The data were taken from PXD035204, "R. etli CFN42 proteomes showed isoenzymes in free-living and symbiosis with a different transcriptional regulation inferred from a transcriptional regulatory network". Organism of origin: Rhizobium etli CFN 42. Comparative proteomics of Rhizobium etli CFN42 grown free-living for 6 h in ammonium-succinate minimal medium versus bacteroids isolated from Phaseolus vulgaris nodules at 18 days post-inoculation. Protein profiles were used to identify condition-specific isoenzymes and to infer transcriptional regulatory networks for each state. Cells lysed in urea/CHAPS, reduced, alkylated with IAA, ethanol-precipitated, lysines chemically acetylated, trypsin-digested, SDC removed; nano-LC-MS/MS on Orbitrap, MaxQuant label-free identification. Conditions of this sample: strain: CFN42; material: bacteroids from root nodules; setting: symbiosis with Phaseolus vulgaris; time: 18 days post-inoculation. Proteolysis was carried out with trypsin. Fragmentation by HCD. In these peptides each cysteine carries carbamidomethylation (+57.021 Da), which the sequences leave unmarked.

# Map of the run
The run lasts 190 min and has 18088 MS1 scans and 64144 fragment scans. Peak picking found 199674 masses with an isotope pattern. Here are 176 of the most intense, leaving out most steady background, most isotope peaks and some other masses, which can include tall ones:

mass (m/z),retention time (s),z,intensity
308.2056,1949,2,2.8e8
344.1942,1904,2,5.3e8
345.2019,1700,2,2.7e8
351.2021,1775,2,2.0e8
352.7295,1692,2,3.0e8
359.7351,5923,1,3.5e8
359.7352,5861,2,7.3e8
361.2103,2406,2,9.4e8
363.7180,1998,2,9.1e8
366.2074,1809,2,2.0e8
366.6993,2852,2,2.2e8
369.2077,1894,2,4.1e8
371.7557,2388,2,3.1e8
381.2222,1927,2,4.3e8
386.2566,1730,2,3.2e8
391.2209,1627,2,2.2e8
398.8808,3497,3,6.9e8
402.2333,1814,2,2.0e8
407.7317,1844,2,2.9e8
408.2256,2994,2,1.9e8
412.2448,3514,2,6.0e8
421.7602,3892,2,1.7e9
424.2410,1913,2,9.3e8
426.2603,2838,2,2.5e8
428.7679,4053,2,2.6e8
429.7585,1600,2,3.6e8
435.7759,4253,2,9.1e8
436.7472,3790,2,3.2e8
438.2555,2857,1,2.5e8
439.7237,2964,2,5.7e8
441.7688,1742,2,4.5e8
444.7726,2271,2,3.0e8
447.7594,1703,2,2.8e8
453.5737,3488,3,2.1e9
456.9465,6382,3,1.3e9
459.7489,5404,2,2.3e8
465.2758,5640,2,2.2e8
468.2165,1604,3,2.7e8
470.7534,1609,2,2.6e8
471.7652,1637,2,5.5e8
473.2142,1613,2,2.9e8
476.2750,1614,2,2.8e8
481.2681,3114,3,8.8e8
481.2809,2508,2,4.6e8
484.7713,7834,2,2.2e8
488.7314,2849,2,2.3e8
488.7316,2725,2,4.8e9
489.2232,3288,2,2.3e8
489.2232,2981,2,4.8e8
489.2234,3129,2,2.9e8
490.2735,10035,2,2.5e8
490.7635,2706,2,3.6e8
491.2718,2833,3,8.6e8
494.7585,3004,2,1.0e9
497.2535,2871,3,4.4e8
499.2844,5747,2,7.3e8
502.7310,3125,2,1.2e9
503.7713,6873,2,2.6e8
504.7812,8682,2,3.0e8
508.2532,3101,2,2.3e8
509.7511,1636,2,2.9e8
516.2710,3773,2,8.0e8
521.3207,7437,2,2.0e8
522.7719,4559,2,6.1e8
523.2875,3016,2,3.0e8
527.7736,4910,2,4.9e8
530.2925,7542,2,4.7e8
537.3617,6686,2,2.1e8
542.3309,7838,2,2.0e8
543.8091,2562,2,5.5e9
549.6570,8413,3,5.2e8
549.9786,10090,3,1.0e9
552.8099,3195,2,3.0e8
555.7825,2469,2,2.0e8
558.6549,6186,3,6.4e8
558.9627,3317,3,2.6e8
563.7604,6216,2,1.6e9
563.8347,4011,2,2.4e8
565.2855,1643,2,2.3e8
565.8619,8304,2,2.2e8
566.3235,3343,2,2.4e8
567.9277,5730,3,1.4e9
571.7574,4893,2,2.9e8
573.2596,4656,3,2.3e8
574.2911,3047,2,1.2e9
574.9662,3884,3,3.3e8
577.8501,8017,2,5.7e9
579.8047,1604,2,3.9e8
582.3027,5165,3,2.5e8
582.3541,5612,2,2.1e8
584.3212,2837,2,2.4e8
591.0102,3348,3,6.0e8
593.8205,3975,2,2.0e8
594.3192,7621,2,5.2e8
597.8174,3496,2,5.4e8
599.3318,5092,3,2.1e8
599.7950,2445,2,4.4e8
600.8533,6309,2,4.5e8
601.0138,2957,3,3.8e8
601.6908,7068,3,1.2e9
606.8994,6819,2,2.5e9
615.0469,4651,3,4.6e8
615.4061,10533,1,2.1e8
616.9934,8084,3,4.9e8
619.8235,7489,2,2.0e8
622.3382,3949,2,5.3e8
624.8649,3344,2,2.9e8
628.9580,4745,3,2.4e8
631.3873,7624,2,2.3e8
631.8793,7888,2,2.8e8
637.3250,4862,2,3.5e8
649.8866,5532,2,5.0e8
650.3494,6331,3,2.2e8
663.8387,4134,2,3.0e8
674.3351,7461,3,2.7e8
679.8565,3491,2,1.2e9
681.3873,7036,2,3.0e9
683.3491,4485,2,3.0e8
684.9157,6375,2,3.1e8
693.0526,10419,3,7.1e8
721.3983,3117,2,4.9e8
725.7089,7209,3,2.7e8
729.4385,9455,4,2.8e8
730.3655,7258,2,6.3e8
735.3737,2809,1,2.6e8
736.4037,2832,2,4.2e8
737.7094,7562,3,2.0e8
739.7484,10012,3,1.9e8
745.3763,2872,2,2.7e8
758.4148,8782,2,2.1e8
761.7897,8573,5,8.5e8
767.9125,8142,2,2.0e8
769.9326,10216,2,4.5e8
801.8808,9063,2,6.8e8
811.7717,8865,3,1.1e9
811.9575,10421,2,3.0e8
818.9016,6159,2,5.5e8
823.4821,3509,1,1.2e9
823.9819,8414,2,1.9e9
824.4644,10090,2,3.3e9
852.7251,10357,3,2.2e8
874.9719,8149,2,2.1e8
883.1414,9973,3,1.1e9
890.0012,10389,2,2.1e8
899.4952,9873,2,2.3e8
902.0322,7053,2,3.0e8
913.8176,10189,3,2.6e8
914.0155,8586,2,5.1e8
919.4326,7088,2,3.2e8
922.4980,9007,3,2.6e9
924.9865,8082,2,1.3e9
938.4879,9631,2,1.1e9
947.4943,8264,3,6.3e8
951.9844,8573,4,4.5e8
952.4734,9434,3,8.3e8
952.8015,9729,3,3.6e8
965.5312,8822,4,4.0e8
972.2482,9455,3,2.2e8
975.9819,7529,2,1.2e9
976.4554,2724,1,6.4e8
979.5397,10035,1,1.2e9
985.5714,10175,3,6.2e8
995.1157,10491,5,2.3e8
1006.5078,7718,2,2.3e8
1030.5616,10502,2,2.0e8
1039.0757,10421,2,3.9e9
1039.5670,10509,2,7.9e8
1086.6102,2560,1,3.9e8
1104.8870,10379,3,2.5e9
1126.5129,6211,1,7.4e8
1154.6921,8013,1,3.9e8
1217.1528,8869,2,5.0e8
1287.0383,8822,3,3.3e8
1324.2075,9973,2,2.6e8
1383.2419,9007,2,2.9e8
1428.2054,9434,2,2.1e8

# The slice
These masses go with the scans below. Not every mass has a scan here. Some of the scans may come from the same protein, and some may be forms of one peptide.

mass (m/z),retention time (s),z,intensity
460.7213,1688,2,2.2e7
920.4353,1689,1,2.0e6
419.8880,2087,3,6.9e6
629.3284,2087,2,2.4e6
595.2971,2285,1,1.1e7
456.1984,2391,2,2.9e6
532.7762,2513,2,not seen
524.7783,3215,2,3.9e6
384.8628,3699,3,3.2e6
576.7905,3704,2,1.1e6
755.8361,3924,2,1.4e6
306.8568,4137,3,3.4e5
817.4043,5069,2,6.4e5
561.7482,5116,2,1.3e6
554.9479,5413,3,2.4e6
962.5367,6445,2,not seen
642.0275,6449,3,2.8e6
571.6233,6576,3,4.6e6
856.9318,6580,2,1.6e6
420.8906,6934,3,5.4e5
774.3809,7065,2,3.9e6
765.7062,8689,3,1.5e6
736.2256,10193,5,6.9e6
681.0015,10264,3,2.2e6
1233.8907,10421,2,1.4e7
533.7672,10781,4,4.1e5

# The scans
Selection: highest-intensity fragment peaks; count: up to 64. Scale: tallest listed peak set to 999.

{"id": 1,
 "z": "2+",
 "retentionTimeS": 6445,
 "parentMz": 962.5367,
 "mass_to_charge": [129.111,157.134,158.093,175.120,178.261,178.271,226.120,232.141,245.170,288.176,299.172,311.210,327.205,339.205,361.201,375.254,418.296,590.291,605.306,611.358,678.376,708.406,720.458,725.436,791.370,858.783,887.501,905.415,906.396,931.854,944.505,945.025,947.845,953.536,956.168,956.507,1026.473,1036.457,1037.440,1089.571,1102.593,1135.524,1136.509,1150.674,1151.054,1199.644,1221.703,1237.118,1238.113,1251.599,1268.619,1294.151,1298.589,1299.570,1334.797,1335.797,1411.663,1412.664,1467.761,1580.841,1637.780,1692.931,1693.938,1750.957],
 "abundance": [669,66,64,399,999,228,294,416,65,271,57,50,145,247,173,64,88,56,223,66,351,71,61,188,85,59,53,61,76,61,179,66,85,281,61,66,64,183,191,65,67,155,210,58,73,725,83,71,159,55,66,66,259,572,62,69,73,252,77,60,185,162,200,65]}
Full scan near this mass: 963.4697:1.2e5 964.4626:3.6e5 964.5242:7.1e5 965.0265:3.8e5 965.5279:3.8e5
ID: LAAALERPSQIAIAASEGR
How sure: almost certain
Annotated peaks: 157.13 a2+ | 158.09 y1-NH3+ | 175.12 y1+ | 232.14 y2+ | 327.21 b4+ | 590.29 y6+ | 611.36 b12++ | 678.38 y13++ | 708.41 b7-NH3+ | 725.44 b7+ | 887.50 y9+ | 953.54 precursor-H2O++ | 1102.59 y11+ | 1150.67 b11+ | 1199.64 y12+ | 1221.70 b12+ | 1334.80 b13+ | 1335.80 b13+ iso1 | 1467.76 y14-NH3+ | 1580.84 y15-NH3+ | 1692.93 b17+ | 1693.94 b17+ iso1

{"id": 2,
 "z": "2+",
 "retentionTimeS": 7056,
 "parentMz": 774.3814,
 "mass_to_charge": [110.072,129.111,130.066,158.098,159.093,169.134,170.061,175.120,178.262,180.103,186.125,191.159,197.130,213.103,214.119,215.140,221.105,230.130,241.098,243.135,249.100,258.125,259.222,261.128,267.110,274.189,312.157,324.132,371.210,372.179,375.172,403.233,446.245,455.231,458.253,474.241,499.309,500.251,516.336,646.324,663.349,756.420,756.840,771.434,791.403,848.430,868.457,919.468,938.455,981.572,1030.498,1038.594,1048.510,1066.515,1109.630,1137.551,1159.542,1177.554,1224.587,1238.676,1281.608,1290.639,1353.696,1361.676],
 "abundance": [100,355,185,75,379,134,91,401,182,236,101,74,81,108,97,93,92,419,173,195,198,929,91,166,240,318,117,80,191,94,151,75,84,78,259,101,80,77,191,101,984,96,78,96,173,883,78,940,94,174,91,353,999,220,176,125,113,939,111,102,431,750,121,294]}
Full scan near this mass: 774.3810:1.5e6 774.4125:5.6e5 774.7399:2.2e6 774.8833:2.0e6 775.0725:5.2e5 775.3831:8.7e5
ID: WALEEAGQPYEVR
How sure: almost certain
Annotated peaks: 159.09 imm(W) | 175.12 y1+ | 215.14 int(LE-CO) | 230.13 a2+ | 243.14 int(LE) | 258.13 b2+ | 274.19 y2+ | 371.21 b3+ | 372.18 int(LEE) | 403.23 y3+ | 500.25 b4+ | 646.32 y5-NH3+ | 663.35 y5+ | 791.40 y6+ | 848.43 y7+ | 919.47 y8+ | 1030.50 y9-H2O+ | 1048.51 y9+ | 1159.54 y10-H2O+ | 1177.55 y10+ | 1290.64 y11+ | 1361.68 y12+

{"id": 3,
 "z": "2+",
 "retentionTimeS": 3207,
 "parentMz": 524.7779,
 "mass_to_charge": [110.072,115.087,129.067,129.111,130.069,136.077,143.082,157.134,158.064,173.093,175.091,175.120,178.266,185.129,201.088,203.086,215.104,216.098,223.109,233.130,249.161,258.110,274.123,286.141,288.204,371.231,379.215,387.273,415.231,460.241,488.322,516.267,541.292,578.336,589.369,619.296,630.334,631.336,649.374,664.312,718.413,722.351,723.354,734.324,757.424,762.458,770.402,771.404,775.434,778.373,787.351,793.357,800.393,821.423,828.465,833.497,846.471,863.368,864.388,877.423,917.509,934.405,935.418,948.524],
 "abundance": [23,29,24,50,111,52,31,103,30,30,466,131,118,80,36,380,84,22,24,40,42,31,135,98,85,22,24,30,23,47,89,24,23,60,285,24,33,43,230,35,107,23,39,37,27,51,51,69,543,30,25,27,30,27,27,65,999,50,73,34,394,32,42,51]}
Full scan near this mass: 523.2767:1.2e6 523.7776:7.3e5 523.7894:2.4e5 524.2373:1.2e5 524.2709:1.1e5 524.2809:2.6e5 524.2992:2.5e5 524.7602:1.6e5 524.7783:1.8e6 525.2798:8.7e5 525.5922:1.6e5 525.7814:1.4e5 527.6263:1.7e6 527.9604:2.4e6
ID: MAAGETTVIR
How sure: almost certain
Annotated peaks: 115.09 int(AA-CO) | 129.07 int(AG) | 143.08 int(AA) | 175.09 a2+ | 175.12 y1+ | 203.09 b2+ | 258.11 int(AGE) | 274.12 b3+ | 288.20 y2+ | 379.22 y7-H2O++ | 387.27 y3+ | 415.23 y8-NH3++ | 488.32 y4+ | 516.27 precursor-NH3++ | 589.37 y5+ | 718.41 y6+ | 757.42 y7-H2O+ | 775.43 y7+ | 828.47 y8-H2O+ | 846.47 y8+ | 917.51 y9+

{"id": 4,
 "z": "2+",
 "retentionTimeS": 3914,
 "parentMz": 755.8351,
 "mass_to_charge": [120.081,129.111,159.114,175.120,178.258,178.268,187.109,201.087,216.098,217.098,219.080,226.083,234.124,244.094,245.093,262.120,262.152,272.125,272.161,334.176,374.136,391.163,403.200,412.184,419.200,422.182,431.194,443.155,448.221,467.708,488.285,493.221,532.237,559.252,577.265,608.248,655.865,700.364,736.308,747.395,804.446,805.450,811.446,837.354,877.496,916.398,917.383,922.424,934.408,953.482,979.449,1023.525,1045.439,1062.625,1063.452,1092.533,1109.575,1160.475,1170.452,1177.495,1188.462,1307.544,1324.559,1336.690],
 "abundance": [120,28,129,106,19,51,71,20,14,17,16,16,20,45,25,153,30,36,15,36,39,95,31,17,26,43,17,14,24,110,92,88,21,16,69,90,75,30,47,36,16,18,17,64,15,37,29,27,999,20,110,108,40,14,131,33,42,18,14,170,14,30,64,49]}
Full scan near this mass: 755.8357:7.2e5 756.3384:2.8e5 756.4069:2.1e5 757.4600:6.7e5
ID: SVFNEPTQDACSR
How sure: almost certain
Annotated peaks: 120.08 imm(F) | 159.11 a2+ | 175.12 y1+ | 187.11 b2+ | 216.10 int(NE-CO) | 226.08 int(NE-H2O) | 234.12 int(FN-CO) | 244.09 int(NE) | 262.12 int(FN) | 262.15 y2+ | 334.18 b3+ | 391.16 int(FNE) | 422.18 y3+ | 431.19 b4-NH3+ | 448.22 b4+ | 467.71 y8++ | 493.22 y4+ | 559.25 b5-H2O+ | 577.27 b5+ | 608.25 y5+ | 736.31 y6+ | 837.35 y7+ | 916.40 y8-H2O+ | 917.38 y8-NH3+ | 934.41 y8+ | 1045.44 y9-H2O+ | 1063.45 y9+ | 1160.48 y10-NH3+ | 1177.50 y10+ | 1307.54 y11-NH3+ | 1324.56 y11+

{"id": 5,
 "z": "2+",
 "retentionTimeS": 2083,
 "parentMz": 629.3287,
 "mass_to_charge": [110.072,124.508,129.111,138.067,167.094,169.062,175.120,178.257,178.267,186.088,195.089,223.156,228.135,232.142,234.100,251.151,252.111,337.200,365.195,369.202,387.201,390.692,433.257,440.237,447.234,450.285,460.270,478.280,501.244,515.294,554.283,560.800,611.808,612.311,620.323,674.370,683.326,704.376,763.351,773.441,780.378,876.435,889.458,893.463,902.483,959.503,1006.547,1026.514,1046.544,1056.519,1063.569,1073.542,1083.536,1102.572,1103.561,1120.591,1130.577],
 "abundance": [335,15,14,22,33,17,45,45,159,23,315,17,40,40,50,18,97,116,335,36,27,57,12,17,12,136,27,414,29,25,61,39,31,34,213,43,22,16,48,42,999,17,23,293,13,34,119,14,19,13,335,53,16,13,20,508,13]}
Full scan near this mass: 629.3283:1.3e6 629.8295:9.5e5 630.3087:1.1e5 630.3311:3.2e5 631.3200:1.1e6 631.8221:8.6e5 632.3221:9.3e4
ID: HGGLLPENAHGR
How sure: almost certain
Annotated peaks: 110.07 imm(H) | 167.09 a2+ | 175.12 y1+ | 186.09 int(NA) | 195.09 b2+ | 228.14 int(GGL) | 232.14 y2+ | 234.10 b3-H2O+ | 252.11 b3+ | 337.20 a4+ | 365.20 b4+ | 369.20 y3+ | 390.69 y7++ | 440.24 y4+ | 447.23 y8++ | 450.29 a5+ | 460.27 b5-H2O+ | 478.28 b5+ | 554.28 y5+ | 560.80 y11++ | 620.32 precursor-H2O++ | 683.33 y6+ | 704.38 b7+ | 763.35 y7-NH3+ | 780.38 y7+ | 876.44 y8-NH3+ | 889.46 b9+ | 893.46 y8+ | 1006.55 y9+ | 1026.51 b10+ | 1046.54 y10-NH3+ | 1063.57 y10+ | 1083.54 b11+ | 1102.57 y11-H2O+ | 1103.56 y11-NH3+ | 1120.59 y11+

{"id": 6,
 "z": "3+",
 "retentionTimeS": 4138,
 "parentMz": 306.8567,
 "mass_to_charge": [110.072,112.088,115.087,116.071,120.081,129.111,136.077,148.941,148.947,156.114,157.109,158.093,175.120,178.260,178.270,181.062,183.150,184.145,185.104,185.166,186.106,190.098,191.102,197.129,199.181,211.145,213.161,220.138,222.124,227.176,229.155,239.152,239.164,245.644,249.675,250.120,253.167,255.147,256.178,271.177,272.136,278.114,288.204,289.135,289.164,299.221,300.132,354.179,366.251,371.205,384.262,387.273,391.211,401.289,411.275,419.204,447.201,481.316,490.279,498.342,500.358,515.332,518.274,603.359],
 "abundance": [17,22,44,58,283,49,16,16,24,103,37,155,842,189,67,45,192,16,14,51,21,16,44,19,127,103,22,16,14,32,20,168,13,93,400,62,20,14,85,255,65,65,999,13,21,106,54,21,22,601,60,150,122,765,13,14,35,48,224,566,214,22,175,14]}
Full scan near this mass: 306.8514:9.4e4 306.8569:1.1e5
ID: VRDFLLR
How sure: almost certain
Annotated peaks: 112.09 imm(R-NH3) | 120.08 imm(F) | 157.11 y1-H2O+ | 158.09 y1-NH3+ | 175.12 y1+ | 186.11 b3++ | 199.18 int(LL-CO) | 227.18 int(LL) | 239.15 b2-NH3+ | 256.18 b2+ | 271.18 y2-NH3+ | 272.14 int(RD) | 288.20 y2+ | 354.18 b3-NH3+ | 371.21 b3+ | 384.26 y3-NH3+ | 401.29 y3+ | 419.20 int(RDF) | 490.28 a4+ | 518.27 b4+

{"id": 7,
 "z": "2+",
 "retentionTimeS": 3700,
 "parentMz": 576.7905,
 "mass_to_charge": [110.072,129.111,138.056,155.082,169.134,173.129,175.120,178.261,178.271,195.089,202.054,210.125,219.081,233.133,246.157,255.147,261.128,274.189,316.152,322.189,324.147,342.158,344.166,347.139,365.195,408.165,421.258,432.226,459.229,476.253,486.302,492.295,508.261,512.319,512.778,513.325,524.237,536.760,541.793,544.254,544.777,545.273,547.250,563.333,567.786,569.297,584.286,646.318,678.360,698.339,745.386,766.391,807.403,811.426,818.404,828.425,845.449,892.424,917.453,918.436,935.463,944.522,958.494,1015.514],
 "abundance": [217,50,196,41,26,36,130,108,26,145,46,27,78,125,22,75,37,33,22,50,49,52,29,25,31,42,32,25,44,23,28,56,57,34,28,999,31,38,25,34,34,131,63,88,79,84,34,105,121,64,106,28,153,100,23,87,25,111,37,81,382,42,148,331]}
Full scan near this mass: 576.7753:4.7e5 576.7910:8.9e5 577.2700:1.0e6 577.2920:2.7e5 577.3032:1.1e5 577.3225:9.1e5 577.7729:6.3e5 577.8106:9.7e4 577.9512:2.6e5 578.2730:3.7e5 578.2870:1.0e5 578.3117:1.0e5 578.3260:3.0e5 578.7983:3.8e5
ID: HGFLEHWAR
How sure: almost certain
Annotated peaks: 110.07 imm(H) | 175.12 y1+ | 195.09 b2+ | 246.16 y2+ | 324.15 b3-H2O+ | 342.16 b3+ | 508.26 y8++ | 567.79 precursor-H2O++ | 569.30 y4+ | 584.29 b5+ | 698.34 y5+ | 811.43 y6+ | 958.49 y7+ | 1015.51 y8+
Likely also present: AM(ox)QEDAAVFR [z=2] - 219.08 b2+ | 322.19 y2+ | 347.14 b3+ | 421.26 y3+ | 492.30 y4+ | 563.33 y5+ | 678.36 y6+ | 807.40 y7+ | 935.46 y8+

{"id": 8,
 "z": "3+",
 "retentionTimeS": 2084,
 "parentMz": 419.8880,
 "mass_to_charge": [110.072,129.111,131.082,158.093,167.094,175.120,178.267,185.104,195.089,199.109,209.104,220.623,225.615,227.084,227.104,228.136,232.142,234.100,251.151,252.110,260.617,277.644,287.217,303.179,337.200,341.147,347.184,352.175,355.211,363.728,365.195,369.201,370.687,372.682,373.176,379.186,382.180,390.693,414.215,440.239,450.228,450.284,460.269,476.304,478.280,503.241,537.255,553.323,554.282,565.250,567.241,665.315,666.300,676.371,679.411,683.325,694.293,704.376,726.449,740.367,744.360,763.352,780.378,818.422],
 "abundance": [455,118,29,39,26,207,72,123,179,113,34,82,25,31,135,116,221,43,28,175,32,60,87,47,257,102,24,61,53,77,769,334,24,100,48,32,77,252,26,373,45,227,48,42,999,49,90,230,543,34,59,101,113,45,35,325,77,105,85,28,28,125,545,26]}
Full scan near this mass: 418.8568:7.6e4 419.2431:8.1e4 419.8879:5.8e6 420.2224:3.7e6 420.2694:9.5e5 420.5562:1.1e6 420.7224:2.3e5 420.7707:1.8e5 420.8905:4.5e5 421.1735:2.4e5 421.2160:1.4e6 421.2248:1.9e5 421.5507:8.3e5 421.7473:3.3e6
The same neutral mass as scan 5, in a different charge state and at about the same time. Shared peaks include scan 5's y1+, y2+, y3+, y4+, y5+, y6+, y7+ and y7++.
ID: HGGLLPENAHGR
How sure: almost certain
Annotated peaks: 110.07 imm(H) | 158.09 y1-NH3+ | 167.09 a2+ | 175.12 y1+ | 185.10 y3++ | 195.09 b2+ | 199.11 int(PE-CO) | 209.10 int(AH) | 220.62 y4++ | 227.10 int(PE) | 228.14 int(GGL) | 232.14 y2+ | 234.10 b3-H2O+ | 252.11 b3+ | 277.64 y5++ | 337.20 a4+ | 341.15 int(PEN) | 347.18 b4-H2O+ | 352.18 y3-NH3+ | 365.20 b4+ | 369.20 y3+ | 382.18 y7-NH3++ | 390.69 y7++ | 414.22 precursor-NH3+++ | 440.24 y4+ | 450.28 a5+ | 460.27 b5-H2O+ | 478.28 b5+ | 537.26 y5-NH3+ | 554.28 y5+ | 665.32 y6-H2O+ | 666.30 y6-NH3+ | 683.33 y6+ | 704.38 b7+ | 763.35 y7-NH3+ | 780.38 y7+ | 818.42 b8+

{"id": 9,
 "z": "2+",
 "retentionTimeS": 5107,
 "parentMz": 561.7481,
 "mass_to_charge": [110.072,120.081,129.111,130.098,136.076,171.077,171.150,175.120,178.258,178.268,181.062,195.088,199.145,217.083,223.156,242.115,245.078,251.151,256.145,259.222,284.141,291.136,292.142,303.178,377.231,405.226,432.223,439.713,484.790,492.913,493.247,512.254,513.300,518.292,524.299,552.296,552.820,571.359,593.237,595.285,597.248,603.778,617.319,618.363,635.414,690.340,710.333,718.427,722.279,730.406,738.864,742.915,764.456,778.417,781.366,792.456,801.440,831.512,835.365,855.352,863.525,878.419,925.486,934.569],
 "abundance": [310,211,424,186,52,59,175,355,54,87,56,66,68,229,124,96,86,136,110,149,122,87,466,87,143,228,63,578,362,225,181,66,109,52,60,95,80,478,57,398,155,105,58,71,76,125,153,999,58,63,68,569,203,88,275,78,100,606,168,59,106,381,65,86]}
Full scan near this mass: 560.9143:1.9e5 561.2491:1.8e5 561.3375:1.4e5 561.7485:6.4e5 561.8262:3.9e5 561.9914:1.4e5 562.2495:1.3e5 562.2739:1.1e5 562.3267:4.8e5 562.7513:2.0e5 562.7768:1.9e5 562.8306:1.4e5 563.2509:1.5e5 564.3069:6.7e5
ID: DEPWYEQR
How sure: almost certain
Annotated peaks: 136.08 imm(Y) | 175.12 y1+ | 217.08 a2+ | 245.08 b2+ | 303.18 y2+ | 432.22 y3+ | 439.71 y6++ | 595.29 y4+ | 781.37 y5+ | 878.42 y6+

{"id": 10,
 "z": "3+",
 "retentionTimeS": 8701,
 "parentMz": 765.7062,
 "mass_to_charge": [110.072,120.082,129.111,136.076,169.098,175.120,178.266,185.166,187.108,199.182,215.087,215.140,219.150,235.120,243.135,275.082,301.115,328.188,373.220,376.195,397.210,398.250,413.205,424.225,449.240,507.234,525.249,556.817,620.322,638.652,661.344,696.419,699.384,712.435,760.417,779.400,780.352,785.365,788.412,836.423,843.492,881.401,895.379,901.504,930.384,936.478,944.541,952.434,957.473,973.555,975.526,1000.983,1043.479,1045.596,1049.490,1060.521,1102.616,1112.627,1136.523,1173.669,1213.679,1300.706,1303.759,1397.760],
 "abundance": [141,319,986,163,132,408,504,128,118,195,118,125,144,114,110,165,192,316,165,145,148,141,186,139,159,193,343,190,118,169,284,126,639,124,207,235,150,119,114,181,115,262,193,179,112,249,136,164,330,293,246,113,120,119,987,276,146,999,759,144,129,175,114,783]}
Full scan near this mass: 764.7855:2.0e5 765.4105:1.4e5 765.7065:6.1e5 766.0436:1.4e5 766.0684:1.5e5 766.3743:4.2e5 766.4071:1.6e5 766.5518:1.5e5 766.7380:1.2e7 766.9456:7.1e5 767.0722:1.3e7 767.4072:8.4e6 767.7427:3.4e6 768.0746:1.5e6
ID: no confident match

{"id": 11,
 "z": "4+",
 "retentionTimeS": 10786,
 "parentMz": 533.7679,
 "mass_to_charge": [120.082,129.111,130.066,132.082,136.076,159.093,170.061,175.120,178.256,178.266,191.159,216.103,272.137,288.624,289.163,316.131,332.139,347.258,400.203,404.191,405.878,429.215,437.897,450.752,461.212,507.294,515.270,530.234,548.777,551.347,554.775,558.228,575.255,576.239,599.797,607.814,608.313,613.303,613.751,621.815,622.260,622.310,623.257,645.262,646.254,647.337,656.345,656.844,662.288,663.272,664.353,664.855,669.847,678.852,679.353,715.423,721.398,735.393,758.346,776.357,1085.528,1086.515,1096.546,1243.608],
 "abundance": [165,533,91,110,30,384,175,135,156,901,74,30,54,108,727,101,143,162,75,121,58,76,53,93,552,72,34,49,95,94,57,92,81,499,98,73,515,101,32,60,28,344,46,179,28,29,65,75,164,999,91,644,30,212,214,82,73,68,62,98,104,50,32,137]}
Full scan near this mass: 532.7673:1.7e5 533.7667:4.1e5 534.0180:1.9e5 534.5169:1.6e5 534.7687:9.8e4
ID: none found

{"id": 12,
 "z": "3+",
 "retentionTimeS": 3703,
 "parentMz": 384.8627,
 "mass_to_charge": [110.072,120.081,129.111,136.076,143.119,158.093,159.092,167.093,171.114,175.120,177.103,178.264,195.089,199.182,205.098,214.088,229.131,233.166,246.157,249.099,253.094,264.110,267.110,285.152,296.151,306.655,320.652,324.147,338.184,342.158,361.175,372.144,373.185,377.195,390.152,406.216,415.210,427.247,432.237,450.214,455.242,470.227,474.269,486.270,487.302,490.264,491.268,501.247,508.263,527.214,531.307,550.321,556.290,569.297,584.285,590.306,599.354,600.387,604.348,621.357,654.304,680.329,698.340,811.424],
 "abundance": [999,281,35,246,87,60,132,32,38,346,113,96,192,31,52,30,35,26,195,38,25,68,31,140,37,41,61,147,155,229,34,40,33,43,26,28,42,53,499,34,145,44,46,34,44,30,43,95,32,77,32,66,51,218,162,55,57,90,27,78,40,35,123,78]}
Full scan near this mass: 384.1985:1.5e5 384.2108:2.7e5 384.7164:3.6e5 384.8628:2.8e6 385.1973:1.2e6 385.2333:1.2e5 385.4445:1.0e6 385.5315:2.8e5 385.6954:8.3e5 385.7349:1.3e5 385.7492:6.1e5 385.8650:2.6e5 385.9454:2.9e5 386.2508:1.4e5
The same neutral mass as scan 7, in a different charge state and at about the same time. Shared peaks include scan 7's b3+, b5+, y1+, y2+, y4+, y5+, y6+ and y8++.
ID: HGFLEHWAR
How sure: almost certain
Annotated peaks: 110.07 imm(H) | 120.08 imm(F) | 158.09 y1-NH3+ | 159.09 imm(W) | 167.09 a2+ | 175.12 y1+ | 177.10 int(GF-CO) | 195.09 b2+ | 205.10 int(GF) | 229.13 y2-NH3+ | 246.16 y2+ | 249.10 int(EH-H2O) | 267.11 int(EH) | 285.15 y4++ | 324.15 b3-H2O+ | 342.16 b3+ | 361.18 b6++ | 406.22 y6++ | 415.21 y3-NH3+ | 427.25 a4+ | 432.24 y3+ | 455.24 b4+ | 508.26 y8++ | 556.29 a5+ | 569.30 y4+ | 584.29 b5+ | 680.33 y5-H2O+ | 698.34 y5+ | 811.42 y6+

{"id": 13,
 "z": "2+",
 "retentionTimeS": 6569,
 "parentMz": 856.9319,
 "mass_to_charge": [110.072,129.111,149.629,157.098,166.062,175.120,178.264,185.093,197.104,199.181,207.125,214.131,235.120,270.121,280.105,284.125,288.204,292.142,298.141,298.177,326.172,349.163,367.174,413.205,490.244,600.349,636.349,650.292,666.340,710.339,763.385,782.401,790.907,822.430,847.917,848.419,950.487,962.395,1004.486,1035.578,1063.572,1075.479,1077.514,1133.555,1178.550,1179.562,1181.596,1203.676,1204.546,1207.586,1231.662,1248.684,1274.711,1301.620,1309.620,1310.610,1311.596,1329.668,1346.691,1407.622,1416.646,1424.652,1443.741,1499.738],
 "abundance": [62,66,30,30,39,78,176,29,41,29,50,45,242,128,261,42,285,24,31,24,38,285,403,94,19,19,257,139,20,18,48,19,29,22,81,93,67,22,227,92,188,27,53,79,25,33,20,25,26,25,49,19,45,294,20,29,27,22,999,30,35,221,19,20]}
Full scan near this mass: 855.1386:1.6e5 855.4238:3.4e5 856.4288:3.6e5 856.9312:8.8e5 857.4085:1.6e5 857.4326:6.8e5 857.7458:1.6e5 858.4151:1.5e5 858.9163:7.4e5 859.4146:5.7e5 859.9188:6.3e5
ID: GRPPIDWQLPADPHGG
How sure: almost certain
Annotated peaks: 110.07 imm(H) | 197.10 b2-NH3+ | 207.13 int(PH-CO) | 214.13 b2+ | 235.12 int(PH) | 270.12 y3+ | 284.13 int(PAD) | 292.14 int(PHG) | 326.17 int(PID) | 349.16 y4-H2O+ | 367.17 y4+ | 636.35 b6+ | 650.29 y7+ | 790.91 b14++ | 822.43 b7+ | 848.42 precursor-NH3++ | 950.49 b8+ | 1035.58 a9+ | 1063.57 b9+ | 1077.51 y10+ | 1203.68 a11+ | 1231.66 b11+ | 1329.67 b12-NH3+ | 1346.69 b12+ | 1443.74 b13+ | 1499.74 y14+

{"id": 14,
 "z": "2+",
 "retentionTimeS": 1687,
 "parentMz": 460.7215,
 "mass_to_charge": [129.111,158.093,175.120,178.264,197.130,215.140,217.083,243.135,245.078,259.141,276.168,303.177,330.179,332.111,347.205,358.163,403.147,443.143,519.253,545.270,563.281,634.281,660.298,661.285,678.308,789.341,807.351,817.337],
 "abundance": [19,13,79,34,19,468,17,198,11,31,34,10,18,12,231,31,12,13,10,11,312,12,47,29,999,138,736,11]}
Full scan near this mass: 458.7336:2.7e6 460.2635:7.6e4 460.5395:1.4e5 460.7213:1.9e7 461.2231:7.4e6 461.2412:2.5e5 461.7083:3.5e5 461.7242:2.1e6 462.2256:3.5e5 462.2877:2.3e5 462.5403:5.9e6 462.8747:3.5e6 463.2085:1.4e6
ID: IEDTDATR
How sure: almost certain
Annotated peaks: 158.09 y1-NH3+ | 175.12 y1+ | 215.14 a2+ | 217.08 int(DT) | 243.14 b2+ | 245.08 int(ED) | 259.14 y2-NH3+ | 276.17 y2+ | 330.18 y3-NH3+ | 332.11 int(DTD) | 347.21 y3+ | 358.16 b3+ | 403.15 int(DTDA) | 545.27 y5-H2O+ | 563.28 y5+ | 660.30 y6-H2O+ | 661.29 y6-NH3+ | 678.31 y6+ | 789.34 y7-H2O+ | 807.35 y7+

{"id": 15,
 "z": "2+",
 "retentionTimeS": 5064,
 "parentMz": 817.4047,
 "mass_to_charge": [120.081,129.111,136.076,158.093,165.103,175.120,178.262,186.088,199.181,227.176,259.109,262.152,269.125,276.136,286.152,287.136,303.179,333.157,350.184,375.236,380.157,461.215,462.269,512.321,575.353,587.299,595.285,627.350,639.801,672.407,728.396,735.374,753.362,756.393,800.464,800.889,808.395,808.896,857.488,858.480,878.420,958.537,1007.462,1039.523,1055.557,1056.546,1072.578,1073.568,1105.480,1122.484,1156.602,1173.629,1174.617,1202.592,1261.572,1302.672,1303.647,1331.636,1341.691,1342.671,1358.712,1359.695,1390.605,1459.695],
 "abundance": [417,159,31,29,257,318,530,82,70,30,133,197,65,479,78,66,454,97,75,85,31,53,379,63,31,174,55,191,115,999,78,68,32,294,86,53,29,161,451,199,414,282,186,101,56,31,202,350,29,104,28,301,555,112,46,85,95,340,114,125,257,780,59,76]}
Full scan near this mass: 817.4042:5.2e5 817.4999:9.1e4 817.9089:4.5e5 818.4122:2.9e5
Compared with scan 9, this peptide measures about 511.31 Da heavier. Shared peaks include scan 9's y1+, y2+, y4+ and y6+. Moved by the same mass: that scan's b2+ to 756.39 (b6+ here).
ID: ILERDEPWYEQR
How sure: almost certain
Annotated peaks: 136.08 imm(Y) | 158.09 y1-NH3+ | 175.12 y1+ | 199.18 a2+ | 227.18 b2+ | 286.15 y2-NH3+ | 303.18 y2+ | 512.32 b4+ | 595.29 y4+ | 627.35 b5+ | 639.80 y9++ | 728.40 a6+ | 756.39 b6+ | 808.40 precursor-H2O++ | 808.90 precursor-NH3++ | 878.42 y6+ | 1007.46 y7+ | 1039.52 b8+ | 1122.48 y8+ | 1202.59 b9+ | 1261.57 y9-NH3+ | 1303.65 a10+ | 1331.64 b10+ | 1390.61 y10-NH3+ | 1459.70 b11+

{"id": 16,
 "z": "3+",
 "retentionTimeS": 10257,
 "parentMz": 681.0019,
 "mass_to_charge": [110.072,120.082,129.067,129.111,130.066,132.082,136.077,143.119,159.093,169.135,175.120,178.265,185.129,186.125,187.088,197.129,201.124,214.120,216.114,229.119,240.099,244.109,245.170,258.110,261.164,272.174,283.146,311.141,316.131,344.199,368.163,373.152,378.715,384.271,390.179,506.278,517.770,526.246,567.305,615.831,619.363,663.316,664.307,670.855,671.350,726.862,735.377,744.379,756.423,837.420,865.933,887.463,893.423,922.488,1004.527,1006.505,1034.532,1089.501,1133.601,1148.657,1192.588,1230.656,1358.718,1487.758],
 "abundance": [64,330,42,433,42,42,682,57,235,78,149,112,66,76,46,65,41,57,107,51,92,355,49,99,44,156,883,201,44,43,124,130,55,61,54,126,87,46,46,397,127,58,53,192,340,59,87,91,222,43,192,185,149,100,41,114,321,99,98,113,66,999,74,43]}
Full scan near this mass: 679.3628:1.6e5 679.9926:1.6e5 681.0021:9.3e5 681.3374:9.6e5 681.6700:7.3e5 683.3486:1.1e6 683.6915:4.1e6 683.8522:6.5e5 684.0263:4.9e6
ID: YFGWEQPVFMHLSLMR
How sure: almost certain
Annotated peaks: 110.07 imm(H) | 120.08 imm(F) | 136.08 imm(Y) | 159.09 imm(W) | 169.14 int(PV-CO) | 175.12 y1+ | 197.13 int(PV) | 201.12 int(LS) | 216.11 int(GW-CO) | 240.10 int(EQ-H2O) | 244.11 int(GW) | 258.11 int(EQ) | 283.15 a2+ | 311.14 b2+ | 316.13 int(WE) | 344.20 int(PVF) | 368.16 b3+ | 373.15 int(GWE) | 378.72 y6++ | 506.28 y4+ | 517.77 y8++ | 567.31 y9++ | 615.83 y10++ | 619.36 y5+ | 670.86 y11-H2O++ | 671.35 y11-NH3++ | 735.38 y12-H2O++ | 744.38 y12++ | 756.42 y6+ | 837.42 y13++ | 865.93 y14++ | 887.46 y7+ | 1034.53 y8+ | 1133.60 y9+ | 1230.66 y10+ | 1358.72 y11+ | 1487.76 y12+

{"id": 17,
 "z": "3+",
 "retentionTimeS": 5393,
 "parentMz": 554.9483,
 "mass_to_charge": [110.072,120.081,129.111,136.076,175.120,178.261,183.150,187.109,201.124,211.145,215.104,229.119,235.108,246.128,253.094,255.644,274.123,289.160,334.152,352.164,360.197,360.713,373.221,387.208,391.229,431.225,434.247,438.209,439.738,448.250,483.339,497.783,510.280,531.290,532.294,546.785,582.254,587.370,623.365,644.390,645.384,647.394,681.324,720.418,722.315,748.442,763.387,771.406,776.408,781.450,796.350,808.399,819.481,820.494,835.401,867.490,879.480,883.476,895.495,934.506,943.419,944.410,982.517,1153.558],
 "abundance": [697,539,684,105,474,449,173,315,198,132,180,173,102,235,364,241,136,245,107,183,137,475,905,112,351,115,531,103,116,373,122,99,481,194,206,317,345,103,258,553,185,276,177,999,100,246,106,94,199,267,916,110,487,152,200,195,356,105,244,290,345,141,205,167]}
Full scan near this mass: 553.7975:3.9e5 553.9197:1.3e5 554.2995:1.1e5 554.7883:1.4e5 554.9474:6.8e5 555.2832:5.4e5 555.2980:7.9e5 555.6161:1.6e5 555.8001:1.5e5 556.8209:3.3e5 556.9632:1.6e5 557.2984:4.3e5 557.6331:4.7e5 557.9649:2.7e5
ID: HDVTEVDFPLHPTR
How sure: almost certain
Annotated peaks: 110.07 imm(H) | 120.08 imm(F) | 175.12 y1+ | 183.15 int(PL-CO) | 201.12 int(VT) | 211.15 int(PL) | 229.12 int(EV) | 253.09 b2+ | 255.64 y4++ | 334.15 b3-H2O+ | 352.16 b3+ | 360.71 y6++ | 373.22 y3+ | 434.25 y7++ | 510.28 y4+ | 532.29 y9-H2O++ | 582.25 b5+ | 623.37 y5+ | 681.32 b6+ | 720.42 y6+ | 763.39 y13++ | 796.35 b7+ | 867.49 y7+ | 943.42 b8+ | 982.52 y8+ | 1153.56 b10+
Likely also present: DVNHGWLLR [z=2] - 215.10 b2+ | 587.37 y4+ | 644.39 y5+ | 781.45 y6+ | 895.50 y7+

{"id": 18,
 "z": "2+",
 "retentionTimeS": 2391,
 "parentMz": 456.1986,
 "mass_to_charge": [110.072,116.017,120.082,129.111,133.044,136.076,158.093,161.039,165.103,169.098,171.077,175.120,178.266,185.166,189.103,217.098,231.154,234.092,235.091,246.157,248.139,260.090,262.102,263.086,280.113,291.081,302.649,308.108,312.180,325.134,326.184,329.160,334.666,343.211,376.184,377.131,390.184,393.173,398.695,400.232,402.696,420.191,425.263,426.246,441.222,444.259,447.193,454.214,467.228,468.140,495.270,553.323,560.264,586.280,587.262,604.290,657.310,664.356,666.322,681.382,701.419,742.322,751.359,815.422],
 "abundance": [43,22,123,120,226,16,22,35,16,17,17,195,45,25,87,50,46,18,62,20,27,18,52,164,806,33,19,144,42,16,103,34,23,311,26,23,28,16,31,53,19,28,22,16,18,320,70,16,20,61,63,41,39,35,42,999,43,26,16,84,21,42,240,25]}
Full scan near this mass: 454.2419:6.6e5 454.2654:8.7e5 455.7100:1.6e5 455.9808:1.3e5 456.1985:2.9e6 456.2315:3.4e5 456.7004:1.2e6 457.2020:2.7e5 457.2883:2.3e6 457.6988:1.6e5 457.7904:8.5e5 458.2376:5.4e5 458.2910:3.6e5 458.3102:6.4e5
ID: CFCTPAR
How sure: almost certain
Annotated peaks: 120.08 imm(F) | 133.04 a1+ | 158.09 y1-NH3+ | 169.10 int(PA) | 175.12 y1+ | 246.16 y2+ | 280.11 a2+ | 302.65 y5++ | 308.11 b2+ | 326.18 y3-NH3+ | 343.21 y3+ | 376.18 y6++ | 426.25 y4-H2O+ | 444.26 y4+ | 447.19 precursor-H2O++ | 468.14 b3+ | 586.28 y5-H2O+ | 587.26 y5-NH3+ | 604.29 y5+ | 751.36 y6+

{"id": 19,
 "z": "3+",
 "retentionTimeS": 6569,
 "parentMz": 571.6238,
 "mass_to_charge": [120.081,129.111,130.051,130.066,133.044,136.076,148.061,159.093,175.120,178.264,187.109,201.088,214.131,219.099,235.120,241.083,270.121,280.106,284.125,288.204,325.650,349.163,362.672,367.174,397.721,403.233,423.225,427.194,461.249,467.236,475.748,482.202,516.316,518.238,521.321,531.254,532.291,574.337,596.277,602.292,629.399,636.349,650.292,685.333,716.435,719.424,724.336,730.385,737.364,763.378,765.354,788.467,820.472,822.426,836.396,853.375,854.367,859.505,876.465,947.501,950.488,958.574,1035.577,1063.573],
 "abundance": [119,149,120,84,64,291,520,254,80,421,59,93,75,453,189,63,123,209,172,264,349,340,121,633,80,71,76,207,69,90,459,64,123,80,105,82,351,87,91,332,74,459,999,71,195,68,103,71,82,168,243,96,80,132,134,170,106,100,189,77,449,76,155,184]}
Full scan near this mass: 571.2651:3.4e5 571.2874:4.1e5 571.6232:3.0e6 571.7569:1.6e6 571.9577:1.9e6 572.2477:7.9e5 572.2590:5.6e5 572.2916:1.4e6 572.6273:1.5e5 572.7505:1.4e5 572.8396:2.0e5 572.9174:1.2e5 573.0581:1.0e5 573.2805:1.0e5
The same neutral mass as scan 13, in a different charge state and at about the same time. Shared peaks include that scan's b2+, b6+, b7+, b8+, b9+, y3+, y4+ and y7+.
ID: GRPPIDWQLPADPHGG
How sure: almost certain
Annotated peaks: 159.09 imm(W) | 214.13 b2+ | 235.12 int(PH) | 270.12 y3+ | 284.13 int(PAD) | 325.65 y7++ | 349.16 y4-H2O+ | 367.17 y4+ | 423.23 int(PPID) | 467.24 b8-NH3++ | 475.75 b8++ | 482.20 y5+ | 518.24 int(PADPH) | 521.32 b5+ | 532.29 b9++ | 636.35 b6+ | 650.29 y7+ | 737.36 int(PPIDWQ) | 763.38 y8+ | 822.43 b7+ | 950.49 b8+ | 1035.58 a9+ | 1063.57 b9+
Likely also present: RTGSEAYACSLLDLR [z=3] - 175.12 y1+ | 288.20 y2+ | 403.23 y3+ | 516.32 y4+ | 531.25 b5+ | 602.29 b6+ | 629.40 y5+ | 716.44 y6+ | 765.35 b7+ | 836.40 b8+ | 876.47 y7+ | 947.50 y8+

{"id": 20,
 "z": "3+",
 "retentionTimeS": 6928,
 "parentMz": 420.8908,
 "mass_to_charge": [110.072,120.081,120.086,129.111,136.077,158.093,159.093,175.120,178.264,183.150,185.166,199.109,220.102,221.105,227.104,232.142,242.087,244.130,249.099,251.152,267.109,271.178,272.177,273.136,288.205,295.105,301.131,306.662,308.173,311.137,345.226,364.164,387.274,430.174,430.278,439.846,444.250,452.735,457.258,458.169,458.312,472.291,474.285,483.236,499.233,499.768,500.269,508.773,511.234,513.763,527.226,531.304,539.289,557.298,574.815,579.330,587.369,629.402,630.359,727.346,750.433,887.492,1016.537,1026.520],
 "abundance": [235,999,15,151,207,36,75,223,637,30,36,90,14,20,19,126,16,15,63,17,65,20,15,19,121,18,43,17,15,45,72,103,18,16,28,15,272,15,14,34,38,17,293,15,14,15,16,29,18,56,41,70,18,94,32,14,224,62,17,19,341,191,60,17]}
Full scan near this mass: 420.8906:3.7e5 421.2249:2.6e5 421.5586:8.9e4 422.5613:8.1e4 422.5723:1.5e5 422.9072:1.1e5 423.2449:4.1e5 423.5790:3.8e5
ID: FPEHYLWLR
How sure: almost certain
Annotated peaks: 110.07 imm(H) | 120.08 imm(F) | 136.08 imm(Y) | 158.09 y1-NH3+ | 159.09 imm(W) | 175.12 y1+ | 199.11 int(PE-CO) | 227.10 int(PE) | 249.10 int(EH-H2O) | 267.11 int(EH) | 271.18 y2-NH3+ | 273.14 int(HY-CO) | 288.21 y2+ | 301.13 int(HY) | 364.16 int(PEH) | 430.17 int(EHY) | 444.25 y6++ | 457.26 y3-NH3+ | 474.29 y3+ | 483.24 a4+ | 499.77 y7-H2O++ | 500.27 y7-H2O++ iso1 | 508.77 y7++ | 511.23 b4+ | 527.23 int(PEHY) | 557.30 y8++ | 587.37 y4+ | 750.43 y5+ | 887.49 y6+ | 1016.54 y7+

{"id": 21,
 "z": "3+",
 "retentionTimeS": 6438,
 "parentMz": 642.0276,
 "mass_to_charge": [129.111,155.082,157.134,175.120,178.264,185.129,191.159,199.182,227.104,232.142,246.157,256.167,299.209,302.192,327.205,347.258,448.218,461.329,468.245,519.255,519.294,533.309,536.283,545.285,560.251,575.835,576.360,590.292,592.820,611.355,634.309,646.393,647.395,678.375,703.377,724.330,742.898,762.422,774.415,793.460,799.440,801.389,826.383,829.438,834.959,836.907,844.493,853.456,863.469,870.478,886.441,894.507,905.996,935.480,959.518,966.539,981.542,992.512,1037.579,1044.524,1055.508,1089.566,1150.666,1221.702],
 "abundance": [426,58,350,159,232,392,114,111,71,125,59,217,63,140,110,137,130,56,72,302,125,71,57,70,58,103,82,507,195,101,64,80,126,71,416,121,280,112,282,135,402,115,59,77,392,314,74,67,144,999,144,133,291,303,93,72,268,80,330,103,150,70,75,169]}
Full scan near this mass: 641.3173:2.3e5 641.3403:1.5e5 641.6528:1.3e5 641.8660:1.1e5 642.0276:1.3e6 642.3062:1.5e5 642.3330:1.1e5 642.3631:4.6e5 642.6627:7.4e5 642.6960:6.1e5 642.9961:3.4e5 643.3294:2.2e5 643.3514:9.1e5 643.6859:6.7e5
Same neutral mass as scan 1, at another charge and at about the same time. The peaks in common include scan 1's b4+, b11+, b12+, b12++, y1+, y2+, y6+ and y13++.
ID: LAAALERPSQIAIAASEGR
How sure: almost certain
Annotated peaks: 157.13 a2+ | 175.12 y1+ | 185.13 b2+ | 232.14 y2+ | 256.17 b3+ | 299.21 a4+ | 327.21 b4+ | 448.22 y4+ | 519.26 y5+ | 519.29 b10++ | 575.84 b11++ | 590.29 y6+ | 611.36 b12++ | 678.38 y13++ | 703.38 y7+ | 742.90 y14++ | 774.42 y8+ | 799.44 y15++ | 834.96 y16++ | 870.48 y17++ | 906.00 y18++ | 1037.58 b10+ | 1150.67 b11+ | 1221.70 b12+

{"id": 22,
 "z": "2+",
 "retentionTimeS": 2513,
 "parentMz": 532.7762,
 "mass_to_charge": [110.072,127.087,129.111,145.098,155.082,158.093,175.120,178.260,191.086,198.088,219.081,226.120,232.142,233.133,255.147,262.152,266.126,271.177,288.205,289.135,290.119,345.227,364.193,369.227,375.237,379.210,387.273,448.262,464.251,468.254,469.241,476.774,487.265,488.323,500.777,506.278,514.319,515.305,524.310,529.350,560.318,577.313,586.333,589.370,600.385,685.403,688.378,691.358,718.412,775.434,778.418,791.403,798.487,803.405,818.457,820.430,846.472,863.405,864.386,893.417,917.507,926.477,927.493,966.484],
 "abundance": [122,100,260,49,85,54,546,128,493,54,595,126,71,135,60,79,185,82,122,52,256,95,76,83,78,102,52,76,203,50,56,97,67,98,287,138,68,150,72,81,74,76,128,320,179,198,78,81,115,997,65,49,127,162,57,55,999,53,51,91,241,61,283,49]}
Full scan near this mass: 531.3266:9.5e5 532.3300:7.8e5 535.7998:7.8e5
Against scan 3, the neutral mass is about 16.00 Da heavier. Shared peaks include that scan's y2+, y3+, y4+, y5+, y6+, y7+, y8+ and y9+. Shifted by that mass: scan 3's b2+ to 219.08, b3+ to 290.12.
ID: M(ox)AAGETTVIR
How sure: almost certain
Annotated peaks: 155.08 b2-CH4SO+ | 158.09 y1-NH3+ | 175.12 y1+ | 191.09 a2+ | 219.08 b2+ | 226.12 b3-CH4SO+ | 271.18 y2-NH3+ | 288.21 y2+ | 290.12 b3+ | 387.27 y3+ | 488.32 y4+ | 500.78 precursor-CH4SO++ | 589.37 y5+ | 718.41 y6+ | 775.43 y7+ | 846.47 y8+ | 917.51 y9+

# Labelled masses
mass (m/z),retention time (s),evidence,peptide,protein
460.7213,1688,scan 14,IEDTDATR,gltX
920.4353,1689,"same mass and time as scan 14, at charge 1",IEDTDATR,gltX
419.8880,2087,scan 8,HGGLLPENAHGR,gstch4
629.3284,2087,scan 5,HGGLLPENAHGR,gstch4
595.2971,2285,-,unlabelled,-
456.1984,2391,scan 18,CFCTPAR,gltX
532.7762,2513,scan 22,M(ox)AAGETTVIR,gltX
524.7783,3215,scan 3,MAAGETTVIR,gltX
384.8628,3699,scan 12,HGFLEHWAR,ung
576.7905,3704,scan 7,HGFLEHWAR,ung
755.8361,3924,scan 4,SVFNEPTQDACSR,"Probable glycosyl hydrolase, lysozyme protein (Q2KAA7)"
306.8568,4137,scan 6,VRDFLLR,mobA
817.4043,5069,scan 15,ILERDEPWYEQR,gstch4
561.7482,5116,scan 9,DEPWYEQR,gstch4
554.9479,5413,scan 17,HDVTEVDFPLHPTR,mobA
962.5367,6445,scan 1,LAAALERPSQIAIAASEGR,mobA
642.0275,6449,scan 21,LAAALERPSQIAIAASEGR,mobA
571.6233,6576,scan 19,GRPPIDWQLPADPHGG,ung
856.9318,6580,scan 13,GRPPIDWQLPADPHGG,ung
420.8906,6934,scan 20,FPEHYLWLR,"Probable glycosyl hydrolase, lysozyme protein (Q2KAA7)"
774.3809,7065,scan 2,WALEEAGQPYEVR,gstch4
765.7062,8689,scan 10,unlabelled,-
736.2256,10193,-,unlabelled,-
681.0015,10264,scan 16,YFGWEQPVFMHLSLMR,gltX
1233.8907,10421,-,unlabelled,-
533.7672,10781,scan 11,unlabelled,-

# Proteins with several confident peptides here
- Scans 1, 6, 17 and 21: 3 peptides of Molybdopterin-guanine dinucleotide biosynthesis protein (mobA, Q2K7K0). These scans cover residues 84-102 and 130-150 of its 178 residues.
- Scans 2, 5, 8, 9 and 15: 4 peptides of Glutathione S-transferase protein (gstch4, Q2KBH4). These scans cover residues 26-38, 83-94 and 120-131 of its 217 residues.
- Scans 3, 14, 16, 18 and 22: 4 peptides of Glutamate--tRNA ligase (gltX, Q2K425). These scans cover residues 48-55, 113-119, 152-161 and 236-251 of its 488 residues.
- Scans 4 and 20: 2 peptides of Probable glycosyl hydrolase, lysozyme protein (RHE_CH01426, Q2KAA7). These scans cover residues 187-208 of its 249 residues.
- Scans 7, 12, 13 and 19: 2 peptides of Uracil-DNA glycosylase (ung, Q2K580). These scans cover residues 88-96 and 194-209 of its 209 residues.